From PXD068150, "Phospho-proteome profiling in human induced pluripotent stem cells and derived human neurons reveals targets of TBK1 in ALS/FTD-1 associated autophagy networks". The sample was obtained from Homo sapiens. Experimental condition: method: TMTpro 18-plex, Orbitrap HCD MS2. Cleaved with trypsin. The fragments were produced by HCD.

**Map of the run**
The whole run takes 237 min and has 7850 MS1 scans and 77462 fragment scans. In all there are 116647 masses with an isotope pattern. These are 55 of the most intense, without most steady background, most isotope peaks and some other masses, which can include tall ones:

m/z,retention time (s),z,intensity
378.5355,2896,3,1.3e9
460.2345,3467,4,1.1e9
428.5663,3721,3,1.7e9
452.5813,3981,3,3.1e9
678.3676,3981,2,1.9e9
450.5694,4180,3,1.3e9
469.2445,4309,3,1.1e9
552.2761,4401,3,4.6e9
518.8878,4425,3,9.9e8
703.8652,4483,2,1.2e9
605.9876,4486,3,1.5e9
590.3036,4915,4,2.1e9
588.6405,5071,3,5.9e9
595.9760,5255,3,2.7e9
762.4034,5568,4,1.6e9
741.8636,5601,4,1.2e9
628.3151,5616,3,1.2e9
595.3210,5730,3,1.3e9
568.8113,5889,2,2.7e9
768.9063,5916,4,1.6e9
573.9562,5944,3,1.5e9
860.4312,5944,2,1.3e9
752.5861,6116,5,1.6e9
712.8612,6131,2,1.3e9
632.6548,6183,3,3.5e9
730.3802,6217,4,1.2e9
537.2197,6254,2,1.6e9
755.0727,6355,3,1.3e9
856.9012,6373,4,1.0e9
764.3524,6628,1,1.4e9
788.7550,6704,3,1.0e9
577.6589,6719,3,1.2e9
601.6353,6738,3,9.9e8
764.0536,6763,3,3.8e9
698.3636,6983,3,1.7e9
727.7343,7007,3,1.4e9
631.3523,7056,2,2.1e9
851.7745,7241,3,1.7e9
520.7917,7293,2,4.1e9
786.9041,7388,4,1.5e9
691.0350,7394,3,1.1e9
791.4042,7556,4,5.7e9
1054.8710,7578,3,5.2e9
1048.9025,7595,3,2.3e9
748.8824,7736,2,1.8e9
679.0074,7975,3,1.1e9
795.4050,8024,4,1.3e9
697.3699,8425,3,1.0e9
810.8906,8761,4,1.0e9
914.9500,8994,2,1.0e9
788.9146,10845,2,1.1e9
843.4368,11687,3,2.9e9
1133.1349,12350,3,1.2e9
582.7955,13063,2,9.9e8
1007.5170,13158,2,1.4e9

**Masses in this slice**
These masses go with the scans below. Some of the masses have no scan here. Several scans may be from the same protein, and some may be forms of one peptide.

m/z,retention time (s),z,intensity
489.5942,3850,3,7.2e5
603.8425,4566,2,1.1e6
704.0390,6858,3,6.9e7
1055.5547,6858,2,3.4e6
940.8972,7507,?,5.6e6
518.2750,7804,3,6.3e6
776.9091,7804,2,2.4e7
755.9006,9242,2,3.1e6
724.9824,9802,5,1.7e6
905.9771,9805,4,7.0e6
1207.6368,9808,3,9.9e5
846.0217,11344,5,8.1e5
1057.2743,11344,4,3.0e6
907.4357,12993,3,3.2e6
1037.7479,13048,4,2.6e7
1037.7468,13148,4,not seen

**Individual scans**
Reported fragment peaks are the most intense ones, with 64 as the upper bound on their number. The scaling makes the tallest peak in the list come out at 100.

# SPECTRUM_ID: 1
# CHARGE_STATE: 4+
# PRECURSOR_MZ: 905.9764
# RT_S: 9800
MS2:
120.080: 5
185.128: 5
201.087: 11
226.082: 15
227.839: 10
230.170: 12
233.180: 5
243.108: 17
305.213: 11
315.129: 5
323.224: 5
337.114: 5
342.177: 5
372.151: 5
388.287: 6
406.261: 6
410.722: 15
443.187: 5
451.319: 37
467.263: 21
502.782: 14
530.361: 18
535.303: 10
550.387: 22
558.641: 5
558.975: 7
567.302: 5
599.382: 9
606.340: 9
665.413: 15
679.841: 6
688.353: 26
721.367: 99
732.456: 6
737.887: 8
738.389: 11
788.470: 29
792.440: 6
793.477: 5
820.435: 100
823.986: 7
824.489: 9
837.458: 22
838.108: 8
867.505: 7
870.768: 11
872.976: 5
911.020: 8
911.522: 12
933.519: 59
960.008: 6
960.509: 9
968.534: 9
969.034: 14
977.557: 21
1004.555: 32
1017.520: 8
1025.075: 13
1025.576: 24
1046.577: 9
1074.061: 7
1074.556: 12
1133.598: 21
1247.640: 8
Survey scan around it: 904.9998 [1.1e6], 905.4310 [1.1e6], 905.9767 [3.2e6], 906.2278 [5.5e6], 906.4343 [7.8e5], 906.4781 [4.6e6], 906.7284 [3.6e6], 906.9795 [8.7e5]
Peptide call: [TMTpro]-TEADVLAENQVLDSSAPK[TMTpro]S[Phospho]PSQDVK[TMTpro] - confident
Peak labels:
internal LA: 185.128
internal EA: 201.087
internal NQ: 243.108
cleaved tag: 305.213
internal AEN: 315.129
internal NQV: 342.177
internal ENQ: 372.151
b1+: 406.261
internal AENQ: 443.187
y1+: 451.319
internal PK[TMTpro]: 530.361
b2+: 535.303
y2+: 550.387
y9+++: 558.641
y9+++ 13C: 558.975
b3+: 606.340
y3+: 665.413
b4+: 721.367
y9-H3PO4++: 788.470
a5+: 792.440
y4+: 793.477
b5+: 820.435
y10-H3PO4++: 823.986
y10-H3PO4++ 13C: 824.489
y9++: 837.458
y11-H3PO4++: 867.505
y10++: 872.976
y12-H3PO4++: 911.020
y12-H3PO4++ 13C: 911.522
b6+: 933.519
y12++: 960.008
y12++ 13C: 960.509
y13-H3PO4++: 968.534
y13-H3PO4++ 13C: 969.034
y6+: 977.557
b7+: 1004.555
y13++: 1017.520
y14-H3PO4++: 1025.075
y14-H3PO4++ 13C: 1025.576
y7-H3PO4+: 1046.577
y14++: 1074.061
y14++ 13C: 1074.556
b8+: 1133.598
b9+: 1247.640

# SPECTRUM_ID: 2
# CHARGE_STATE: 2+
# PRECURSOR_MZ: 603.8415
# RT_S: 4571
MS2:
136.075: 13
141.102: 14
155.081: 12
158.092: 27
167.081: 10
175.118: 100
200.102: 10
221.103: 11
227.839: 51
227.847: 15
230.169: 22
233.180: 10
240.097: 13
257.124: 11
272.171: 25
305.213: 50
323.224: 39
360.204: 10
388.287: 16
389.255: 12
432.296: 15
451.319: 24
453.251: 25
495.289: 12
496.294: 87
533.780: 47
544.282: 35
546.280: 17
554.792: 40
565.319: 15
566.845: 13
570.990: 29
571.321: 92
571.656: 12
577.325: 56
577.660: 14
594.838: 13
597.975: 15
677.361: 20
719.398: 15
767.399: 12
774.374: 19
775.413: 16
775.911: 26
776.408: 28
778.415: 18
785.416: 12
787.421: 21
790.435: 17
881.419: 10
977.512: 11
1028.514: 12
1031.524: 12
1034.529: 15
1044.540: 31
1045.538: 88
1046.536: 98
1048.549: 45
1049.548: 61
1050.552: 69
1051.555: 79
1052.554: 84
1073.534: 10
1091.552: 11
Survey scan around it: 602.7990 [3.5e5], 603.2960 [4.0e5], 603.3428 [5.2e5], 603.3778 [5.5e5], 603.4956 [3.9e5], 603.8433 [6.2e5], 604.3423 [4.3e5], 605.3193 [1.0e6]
Peptide call: [TMTpro]-ASQQAIER - fairly confident
Peak labels:
y1-NH3+: 158.092
y1+: 175.118
cleaved tag: 305.213
p-H2O++: 594.838
b4+: 719.398
b5+: 790.435

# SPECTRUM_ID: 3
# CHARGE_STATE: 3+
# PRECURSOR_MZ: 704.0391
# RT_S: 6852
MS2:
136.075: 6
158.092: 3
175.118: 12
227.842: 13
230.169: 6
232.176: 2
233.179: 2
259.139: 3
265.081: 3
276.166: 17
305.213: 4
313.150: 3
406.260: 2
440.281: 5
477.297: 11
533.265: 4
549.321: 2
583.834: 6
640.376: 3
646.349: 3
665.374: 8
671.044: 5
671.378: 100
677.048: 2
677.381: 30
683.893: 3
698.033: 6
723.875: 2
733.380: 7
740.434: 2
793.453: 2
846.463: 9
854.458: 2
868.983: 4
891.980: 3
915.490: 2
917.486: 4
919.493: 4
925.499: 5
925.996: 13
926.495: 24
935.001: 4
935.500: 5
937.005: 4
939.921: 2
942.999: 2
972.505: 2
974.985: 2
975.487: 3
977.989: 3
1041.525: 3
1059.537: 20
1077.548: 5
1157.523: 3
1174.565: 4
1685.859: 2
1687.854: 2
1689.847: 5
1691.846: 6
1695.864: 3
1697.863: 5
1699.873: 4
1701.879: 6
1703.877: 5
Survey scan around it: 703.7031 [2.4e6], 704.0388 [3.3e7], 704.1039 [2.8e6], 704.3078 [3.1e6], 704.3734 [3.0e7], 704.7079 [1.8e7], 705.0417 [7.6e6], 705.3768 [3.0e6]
Peptide call: [TMTpro]-TK[TMTpro]DSGS[Phospho]ISLQETR - confident
Peak labels:
y1-NH3+: 158.092
y1+: 175.118
y2-NH3+: 259.139
y2+: 276.166
cleaved tag: 305.213
b1+: 406.260
b3++: 477.297
y4+: 533.265
b5++: 549.321
b6-H3PO4++: 583.834
b7-H3PO4++: 640.376
y5+: 646.349
p-H3PO4+++: 671.378
b8-H3PO4++: 683.893
p-H2O+++: 698.033
b8-H2O++: 723.875
y6+: 733.380
b9-H3PO4++: 740.434
y7+: 846.463
b11-H3PO4++: 868.983
y8-H3PO4+: 915.490
y9-H3PO4+: 972.505
y10-H3PO4+: 1059.537
y10+: 1157.523
y11-H3PO4+: 1174.565

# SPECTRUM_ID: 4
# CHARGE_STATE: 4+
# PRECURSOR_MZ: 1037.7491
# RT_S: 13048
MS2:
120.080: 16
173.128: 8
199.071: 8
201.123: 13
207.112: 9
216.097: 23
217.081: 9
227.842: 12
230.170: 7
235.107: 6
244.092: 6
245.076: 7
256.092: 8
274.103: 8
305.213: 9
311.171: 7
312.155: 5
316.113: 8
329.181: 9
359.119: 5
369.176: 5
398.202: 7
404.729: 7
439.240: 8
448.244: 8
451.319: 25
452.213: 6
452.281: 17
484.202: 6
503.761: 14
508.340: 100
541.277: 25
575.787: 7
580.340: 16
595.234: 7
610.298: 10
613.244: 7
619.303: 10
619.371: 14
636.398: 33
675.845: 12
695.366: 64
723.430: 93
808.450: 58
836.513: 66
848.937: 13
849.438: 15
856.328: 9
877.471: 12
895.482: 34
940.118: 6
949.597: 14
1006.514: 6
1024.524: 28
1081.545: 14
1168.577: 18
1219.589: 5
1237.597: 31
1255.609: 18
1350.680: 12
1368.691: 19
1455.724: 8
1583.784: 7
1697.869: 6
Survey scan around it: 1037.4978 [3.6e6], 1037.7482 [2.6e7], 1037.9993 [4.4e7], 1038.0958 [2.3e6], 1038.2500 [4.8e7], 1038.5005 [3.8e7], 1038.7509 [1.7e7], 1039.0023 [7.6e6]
Peptide call: [TMTpro]-FQDLSEGSSISQLSFAEDIS[Phospho]ADEDDQILSQGK[TMTpro] - tentative; alternatively [TMTpro]-FQDLSEGSSISQLS[Phospho]FAEDISADEDDQILSQGK[TMTpro] - tentative
Peak labels under the best match:
imm F: 120.080
internal LS-CO: 173.128
internal SE-H2O: 199.071
internal LS: 201.123
internal SF-CO: 207.112
internal SQ: 216.097
internal SE: 217.081
internal SF: 235.107
internal QD: 244.092
internal ED: 245.076
internal SEG-H2O: 256.092
internal SEG: 274.103
cleaved tag: 305.213
internal ISQ-H2O: 311.171
internal AED: 316.113
internal ISQ: 329.181
internal DDQ: 359.119
y1+: 451.319
b1+: 452.281
y2+: 508.340
b2+: 580.340
y3-NH3+: 619.371
y3+: 636.398
b3+: 695.366
y4+: 723.430
b4+: 808.450
y5+: 836.513
b5-H2O+: 877.471
b5+: 895.482
y6+: 949.597
b6-H2O+: 1006.514
b6+: 1024.524
b7+: 1081.545
b8+: 1168.577
b9-H2O+: 1237.597
b9+: 1255.609
b10-H2O+: 1350.680
b10+: 1368.691
b11+: 1455.724
b12+: 1583.784

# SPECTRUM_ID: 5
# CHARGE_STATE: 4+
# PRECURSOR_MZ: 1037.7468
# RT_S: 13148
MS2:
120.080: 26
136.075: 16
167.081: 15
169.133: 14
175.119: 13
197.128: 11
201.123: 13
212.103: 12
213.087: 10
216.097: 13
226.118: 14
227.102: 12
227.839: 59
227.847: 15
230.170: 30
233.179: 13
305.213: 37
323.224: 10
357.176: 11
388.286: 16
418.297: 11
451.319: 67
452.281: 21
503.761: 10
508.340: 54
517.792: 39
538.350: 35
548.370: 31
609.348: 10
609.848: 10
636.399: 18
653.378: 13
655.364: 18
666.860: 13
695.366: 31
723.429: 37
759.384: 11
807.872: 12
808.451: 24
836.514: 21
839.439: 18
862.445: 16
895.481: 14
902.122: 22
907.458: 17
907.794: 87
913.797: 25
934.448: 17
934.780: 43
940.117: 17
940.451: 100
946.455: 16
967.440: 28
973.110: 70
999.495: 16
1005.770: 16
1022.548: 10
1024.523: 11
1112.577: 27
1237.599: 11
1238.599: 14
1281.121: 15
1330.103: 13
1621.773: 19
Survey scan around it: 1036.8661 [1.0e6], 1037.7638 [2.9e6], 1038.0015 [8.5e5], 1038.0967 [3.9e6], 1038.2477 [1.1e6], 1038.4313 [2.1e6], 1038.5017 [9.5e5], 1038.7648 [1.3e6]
Peptide call: [TMTpro]-FQDLSEGS[Phospho]SISQLSFAEDISADEDDQILSQGK[TMTpro] - doubtful; alternatively [TMTpro]-FQDLSEGSS[Phospho]ISQLSFAEDISADEDDQILSQGK[TMTpro] - doubtful; alternatively [TMTpro]-FQDLSEGSSIS[Phospho]QLSFAEDISADEDDQILSQGK[TMTpro] - doubtful; alternatively [TMTpro]-FQDLSEGSSISQLS[Phospho]FAEDISADEDDQILSQGK[TMTpro] - doubtful
Peak labels under the best match:
imm F: 120.080
cleaved tag: 305.213
internal QDL: 357.176
y1+: 451.319
b1+: 452.281
y2+: 508.340
y3+: 636.399
b3+: 695.366
y4+: 723.429
b4+: 808.451
y5+: 836.514
b5+: 895.481
b6+: 1024.523
b9-H3PO4+: 1237.599
b9-H3PO4+ 13C: 1238.599
y28-H3PO4++: 1621.773

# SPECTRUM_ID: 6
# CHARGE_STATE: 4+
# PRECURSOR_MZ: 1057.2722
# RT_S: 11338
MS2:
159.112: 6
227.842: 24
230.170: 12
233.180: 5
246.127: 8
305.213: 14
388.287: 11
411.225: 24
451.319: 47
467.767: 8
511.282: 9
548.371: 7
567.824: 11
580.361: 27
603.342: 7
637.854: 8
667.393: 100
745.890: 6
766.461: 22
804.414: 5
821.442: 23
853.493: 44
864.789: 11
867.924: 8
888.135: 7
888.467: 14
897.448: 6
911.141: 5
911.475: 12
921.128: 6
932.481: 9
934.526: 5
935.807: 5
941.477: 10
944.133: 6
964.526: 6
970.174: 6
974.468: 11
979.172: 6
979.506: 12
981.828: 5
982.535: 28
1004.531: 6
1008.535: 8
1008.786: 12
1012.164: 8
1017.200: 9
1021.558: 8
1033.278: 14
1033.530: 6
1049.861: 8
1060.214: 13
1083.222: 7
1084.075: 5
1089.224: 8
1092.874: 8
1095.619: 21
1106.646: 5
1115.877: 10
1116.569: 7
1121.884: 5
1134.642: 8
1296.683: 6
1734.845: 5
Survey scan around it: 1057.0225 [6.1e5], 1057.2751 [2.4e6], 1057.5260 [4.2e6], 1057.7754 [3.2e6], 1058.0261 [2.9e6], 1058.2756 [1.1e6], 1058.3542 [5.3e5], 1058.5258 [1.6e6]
Peptide call: [TMTpro]-RASSDLSIAS[Phospho]SEEDK[TMTpro]LS[Phospho]QNAC[Carbamidomethyl]ILESVSEK[TMTpro] - fairly confident; alternatively [TMTpro]-RASSDLSIASS[Phospho]EEDK[TMTpro]LS[Phospho]QNAC[Carbamidomethyl]ILESVSEK[TMTpro] - doubtful
Peak labels under the best match:
cleaved tag: 305.213
b5++: 411.225
y1+: 451.319
b6++: 467.767
b7++: 511.282
b8++: 567.824
y2+: 580.361
b9++: 603.342
b10-H3PO4++: 637.854
y3+: 667.393
b12-H3PO4++: 745.890
y4+: 766.461
b5-NH3+: 804.414
b5+: 821.442
y5+: 853.493
b14-H3PO4++: 867.924
b6+: 934.526
y6-H2O+: 964.526
y6+: 982.535
b7-NH3+: 1004.531
b7+: 1021.558
b15-H3PO4++: 1084.075
y7+: 1095.619
a8+: 1106.646
b8+: 1134.642
b14-H3PO4+: 1734.845

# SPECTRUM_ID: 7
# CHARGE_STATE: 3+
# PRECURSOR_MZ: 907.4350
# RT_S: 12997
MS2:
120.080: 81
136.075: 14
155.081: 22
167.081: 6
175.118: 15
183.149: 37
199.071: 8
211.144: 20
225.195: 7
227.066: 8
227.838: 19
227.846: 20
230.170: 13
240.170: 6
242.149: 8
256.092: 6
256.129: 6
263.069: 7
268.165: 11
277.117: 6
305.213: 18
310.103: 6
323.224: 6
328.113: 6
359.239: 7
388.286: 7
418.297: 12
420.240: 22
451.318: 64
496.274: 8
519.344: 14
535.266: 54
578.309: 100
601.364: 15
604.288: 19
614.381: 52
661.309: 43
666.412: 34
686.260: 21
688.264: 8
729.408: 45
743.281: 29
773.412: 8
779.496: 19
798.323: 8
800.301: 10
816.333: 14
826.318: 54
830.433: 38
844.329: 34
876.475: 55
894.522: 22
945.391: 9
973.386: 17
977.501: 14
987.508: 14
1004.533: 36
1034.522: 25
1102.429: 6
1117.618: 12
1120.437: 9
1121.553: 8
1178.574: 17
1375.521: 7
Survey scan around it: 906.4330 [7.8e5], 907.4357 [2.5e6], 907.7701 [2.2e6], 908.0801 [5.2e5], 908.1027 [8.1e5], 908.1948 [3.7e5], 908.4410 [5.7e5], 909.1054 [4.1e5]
Peptide call: [TMTpro]-DDC[Trioxidation]GTFEDTGPLLQFDYK[TMTpro] - fairly confident
Peak labels:
imm F: 120.080
imm Y: 136.075
internal GP: 155.081
internal PL-CO: 183.149
internal PL: 211.144
internal LQ: 242.149
internal TGP: 256.129
internal GPL: 268.165
internal FE: 277.117
cleaved tag: 305.213
b1+: 420.240
y1+: 451.318
b2+: 535.266
y2+: 614.381
b3+: 686.260
y3+: 729.408
b4+: 743.281
a5+: 816.333
b5-H2O+: 826.318
b5+: 844.329
y4+: 876.475
b6-H2O+: 973.386
y5-NH3+: 987.508
y5+: 1004.533
b7-H2O+: 1102.429
y6+: 1117.618
b7+: 1120.437
b10-H2O+: 1375.521

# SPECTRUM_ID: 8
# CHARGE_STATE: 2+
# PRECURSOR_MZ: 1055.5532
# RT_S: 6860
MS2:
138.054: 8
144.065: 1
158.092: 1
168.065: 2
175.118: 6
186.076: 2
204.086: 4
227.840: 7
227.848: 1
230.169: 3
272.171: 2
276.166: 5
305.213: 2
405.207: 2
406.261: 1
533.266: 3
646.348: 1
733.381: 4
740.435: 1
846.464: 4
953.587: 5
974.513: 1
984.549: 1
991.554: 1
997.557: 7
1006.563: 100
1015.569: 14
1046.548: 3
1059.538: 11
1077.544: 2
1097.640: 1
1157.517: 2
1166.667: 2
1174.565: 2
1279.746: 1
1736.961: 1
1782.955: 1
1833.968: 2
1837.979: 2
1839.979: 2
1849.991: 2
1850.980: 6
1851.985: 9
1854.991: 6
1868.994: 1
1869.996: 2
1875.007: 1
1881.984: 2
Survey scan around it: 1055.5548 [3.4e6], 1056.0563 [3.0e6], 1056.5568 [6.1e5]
Same neutral mass as scan 3, in a different charge state and at about the same time. Recurring here: scan 3's b1+, y1+, y2+, y4+, y5+, y6+, y7+ and y10+.
Peptide call: [TMTpro]-TK[TMTpro]DSGS[Phospho]ISLQETR - fairly confident; alternatively [TMTpro]-TK[TMTpro]DS[Phospho]GSISLQETR - doubtful
Peak labels under the best match:
y1-NH3+: 158.092
y1+: 175.118
y2+: 276.166
cleaved tag: 305.213
y3+: 405.207
b1+: 406.261
y4+: 533.266
y5+: 646.348
y6+: 733.381
b9-H3PO4++: 740.435
y7+: 846.464
b3+: 953.587
p-H3PO4++: 1006.563
p-H2O++: 1046.548
y10-H3PO4+: 1059.538
b5+: 1097.640
y10+: 1157.517
b6-H3PO4+: 1166.667
y11-H3PO4+: 1174.565
b7-H3PO4+: 1279.746
b11-H3PO4+: 1736.961

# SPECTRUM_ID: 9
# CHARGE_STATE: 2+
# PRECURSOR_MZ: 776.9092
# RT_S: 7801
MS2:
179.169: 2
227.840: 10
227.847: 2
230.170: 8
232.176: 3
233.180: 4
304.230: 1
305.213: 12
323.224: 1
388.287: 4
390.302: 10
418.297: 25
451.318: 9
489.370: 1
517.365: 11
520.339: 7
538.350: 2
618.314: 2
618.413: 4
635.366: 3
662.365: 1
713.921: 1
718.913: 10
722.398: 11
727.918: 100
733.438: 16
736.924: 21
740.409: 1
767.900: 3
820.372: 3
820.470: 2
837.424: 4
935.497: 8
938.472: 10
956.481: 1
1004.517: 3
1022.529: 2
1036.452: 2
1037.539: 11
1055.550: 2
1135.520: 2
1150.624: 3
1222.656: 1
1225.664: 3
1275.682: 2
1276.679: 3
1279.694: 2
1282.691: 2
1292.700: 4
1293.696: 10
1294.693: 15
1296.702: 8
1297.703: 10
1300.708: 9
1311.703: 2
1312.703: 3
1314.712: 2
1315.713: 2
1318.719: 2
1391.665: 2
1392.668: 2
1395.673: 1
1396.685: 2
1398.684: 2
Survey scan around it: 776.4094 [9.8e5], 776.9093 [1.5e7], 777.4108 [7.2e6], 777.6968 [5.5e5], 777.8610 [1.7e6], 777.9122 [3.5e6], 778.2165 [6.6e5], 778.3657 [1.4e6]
Peptide call: [TMTpro]-IVTDSDS[Phospho]K[TMTpro] - confident
Peak labels:
cleaved tag: 305.213
a1+: 390.302
b1+: 418.297
y1+: 451.318
a2+: 489.370
b2+: 517.365
y2-H3PO4+: 520.339
y2+: 618.314
b3+: 618.413
y3-H3PO4+: 635.366
y4-H3PO4+: 722.398
p-H3PO4++: 727.918
b4+: 733.438
p-H2O++: 767.900
y4+: 820.372
b5+: 820.470
y5-H3PO4+: 837.424
b6+: 935.497
y6-H3PO4+: 938.472
b7-H3PO4+: 1004.517
y6+: 1036.452
y7-H3PO4+: 1037.539
y7+: 1135.520

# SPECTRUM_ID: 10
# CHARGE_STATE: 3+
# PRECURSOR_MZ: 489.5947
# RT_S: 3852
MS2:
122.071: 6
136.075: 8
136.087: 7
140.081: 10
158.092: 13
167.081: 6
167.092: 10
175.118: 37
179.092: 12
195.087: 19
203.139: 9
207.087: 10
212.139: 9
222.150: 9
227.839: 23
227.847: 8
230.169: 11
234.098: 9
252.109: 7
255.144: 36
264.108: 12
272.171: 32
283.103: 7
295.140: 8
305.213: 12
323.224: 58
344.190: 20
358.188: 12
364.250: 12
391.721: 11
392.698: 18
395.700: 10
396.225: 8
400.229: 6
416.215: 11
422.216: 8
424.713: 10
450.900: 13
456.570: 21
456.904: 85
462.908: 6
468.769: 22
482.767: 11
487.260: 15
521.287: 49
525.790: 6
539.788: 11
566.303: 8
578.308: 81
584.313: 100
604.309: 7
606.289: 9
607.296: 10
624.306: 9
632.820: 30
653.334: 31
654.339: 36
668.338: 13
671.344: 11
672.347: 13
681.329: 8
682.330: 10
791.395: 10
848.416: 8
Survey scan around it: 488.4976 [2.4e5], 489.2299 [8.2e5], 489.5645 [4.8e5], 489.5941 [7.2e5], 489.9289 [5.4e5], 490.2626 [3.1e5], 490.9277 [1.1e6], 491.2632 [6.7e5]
Peptide call: [TMTpro]-ANHSLHNEGAI - fairly confident
Peak labels:
y2+: 203.139
cleaved tag: 305.213
b6++: 482.767
b7++: 539.788
b8++: 604.309
b9-NH3++: 624.306
b9++: 632.820
b10++: 668.338

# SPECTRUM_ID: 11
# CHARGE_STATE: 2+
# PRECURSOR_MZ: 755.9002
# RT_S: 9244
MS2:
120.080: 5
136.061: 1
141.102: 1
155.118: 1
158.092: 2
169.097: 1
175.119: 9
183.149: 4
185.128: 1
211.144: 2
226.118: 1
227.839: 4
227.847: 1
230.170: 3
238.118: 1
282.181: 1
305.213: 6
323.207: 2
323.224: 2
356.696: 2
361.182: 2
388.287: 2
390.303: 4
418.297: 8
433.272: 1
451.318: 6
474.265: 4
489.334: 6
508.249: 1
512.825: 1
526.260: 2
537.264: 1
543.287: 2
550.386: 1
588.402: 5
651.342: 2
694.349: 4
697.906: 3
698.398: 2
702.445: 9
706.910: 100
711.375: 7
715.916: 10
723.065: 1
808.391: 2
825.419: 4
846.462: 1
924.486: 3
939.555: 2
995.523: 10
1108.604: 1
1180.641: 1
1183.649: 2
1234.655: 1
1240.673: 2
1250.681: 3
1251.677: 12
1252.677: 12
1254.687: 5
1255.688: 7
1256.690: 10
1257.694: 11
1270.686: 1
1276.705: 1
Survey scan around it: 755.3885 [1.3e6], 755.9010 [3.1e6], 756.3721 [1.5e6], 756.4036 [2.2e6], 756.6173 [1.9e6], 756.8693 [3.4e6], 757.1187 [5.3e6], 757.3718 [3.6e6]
Peptide call: [TMTpro]-IAVNPAS[Phospho]LGER - confident
Peak labels:
internal PA-CO: 141.102
y1-NH3+: 158.092
internal PA: 169.097
y1+: 175.119
cleaved tag: 305.213
y3+: 361.182
a1+: 390.303
b1+: 418.297
y4+: 474.265
b2+: 489.334
y5-H3PO4+: 543.287
b3+: 588.402
b4+: 702.445
p-H3PO4++: 706.910
y7-H3PO4+: 711.375
y8-H3PO4+: 825.419
y9-H3PO4+: 924.486
b7-H3PO4+: 939.555
y10-H3PO4+: 995.523

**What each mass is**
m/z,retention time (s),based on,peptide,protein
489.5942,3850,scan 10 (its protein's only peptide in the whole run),[TMTpro]-ANHSLHNEGAI,CNNM2 (rests on one peptide)
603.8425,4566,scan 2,[TMTpro]-ASQQAIER,DLG5
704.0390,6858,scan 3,[TMTpro]-TK[TMTpro]DSGS[Phospho]ISLQETR,SLK
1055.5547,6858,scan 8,[TMTpro]-TK[TMTpro]DSGS[Phospho]ISLQETR (site uncertain),SLK
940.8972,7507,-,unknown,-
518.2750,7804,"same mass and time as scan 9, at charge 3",[TMTpro]-IVTDSDS[Phospho]K[TMTpro],SLK
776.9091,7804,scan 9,[TMTpro]-IVTDSDS[Phospho]K[TMTpro],SLK
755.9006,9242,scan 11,[TMTpro]-IAVNPAS[Phospho]LGER,DLG5
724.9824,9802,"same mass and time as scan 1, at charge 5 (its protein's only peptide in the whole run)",[TMTpro]-TEADVLAENQVLDSSAPK[TMTpro]S[Phospho]PSQDVK[TMTpro],NUFIP1 (rests on one peptide)
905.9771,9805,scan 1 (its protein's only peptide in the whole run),[TMTpro]-TEADVLAENQVLDSSAPK[TMTpro]S[Phospho]PSQDVK[TMTpro],NUFIP1 (rests on one peptide)
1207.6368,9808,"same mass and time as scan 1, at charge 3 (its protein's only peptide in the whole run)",[TMTpro]-TEADVLAENQVLDSSAPK[TMTpro]S[Phospho]PSQDVK[TMTpro],NUFIP1 (rests on one peptide)
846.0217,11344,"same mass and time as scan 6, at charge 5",[TMTpro]-RASSDLSIAS[Phospho]SEEDK[TMTpro]LS[Phospho]QNAC[Carbamidomethyl]ILESVSEK[TMTpro] (site uncertain),SLK
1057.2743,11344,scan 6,[TMTpro]-RASSDLSIAS[Phospho]SEEDK[TMTpro]LS[Phospho]QNAC[Carbamidomethyl]ILESVSEK[TMTpro] (site uncertain),SLK
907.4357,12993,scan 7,[TMTpro]-DDC[Trioxidation]GTFEDTGPLLQFDYK[TMTpro],RRP1B
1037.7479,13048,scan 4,[TMTpro]-FQDLSEGSSISQLSFAEDIS[Phospho]ADEDDQILSQGK[TMTpro] (site uncertain),RRP1B
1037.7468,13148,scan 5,[TMTpro]-FQDLSEGS[Phospho]SISQLSFAEDISADEDDQILSQGK[TMTpro] (only a guess),"RRP1B, if the peptide is right"

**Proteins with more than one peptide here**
- Scans 2 and 11: 2 peptides of Disks large homolog 5 (DLG5, Q8TDM6). These scans cover residues 1328-1338 and 1774-1781 of its 1919 residues.
- Scans 3, 6, 8 and 9: 3 peptides of STE20-like serine/threonine-protein kinase (SLK, Q9H2G2). These scans cover residues 338-366, 774-786 and 812-819 of its 1235 residues.
- Scans 4 and 7: 2 peptides of Ribosomal RNA processing protein 1 homolog B (RRP1B, Q14684). These scans cover residues 284-301 and 331-362 of its 758 residues. Scan 5 may belong here too.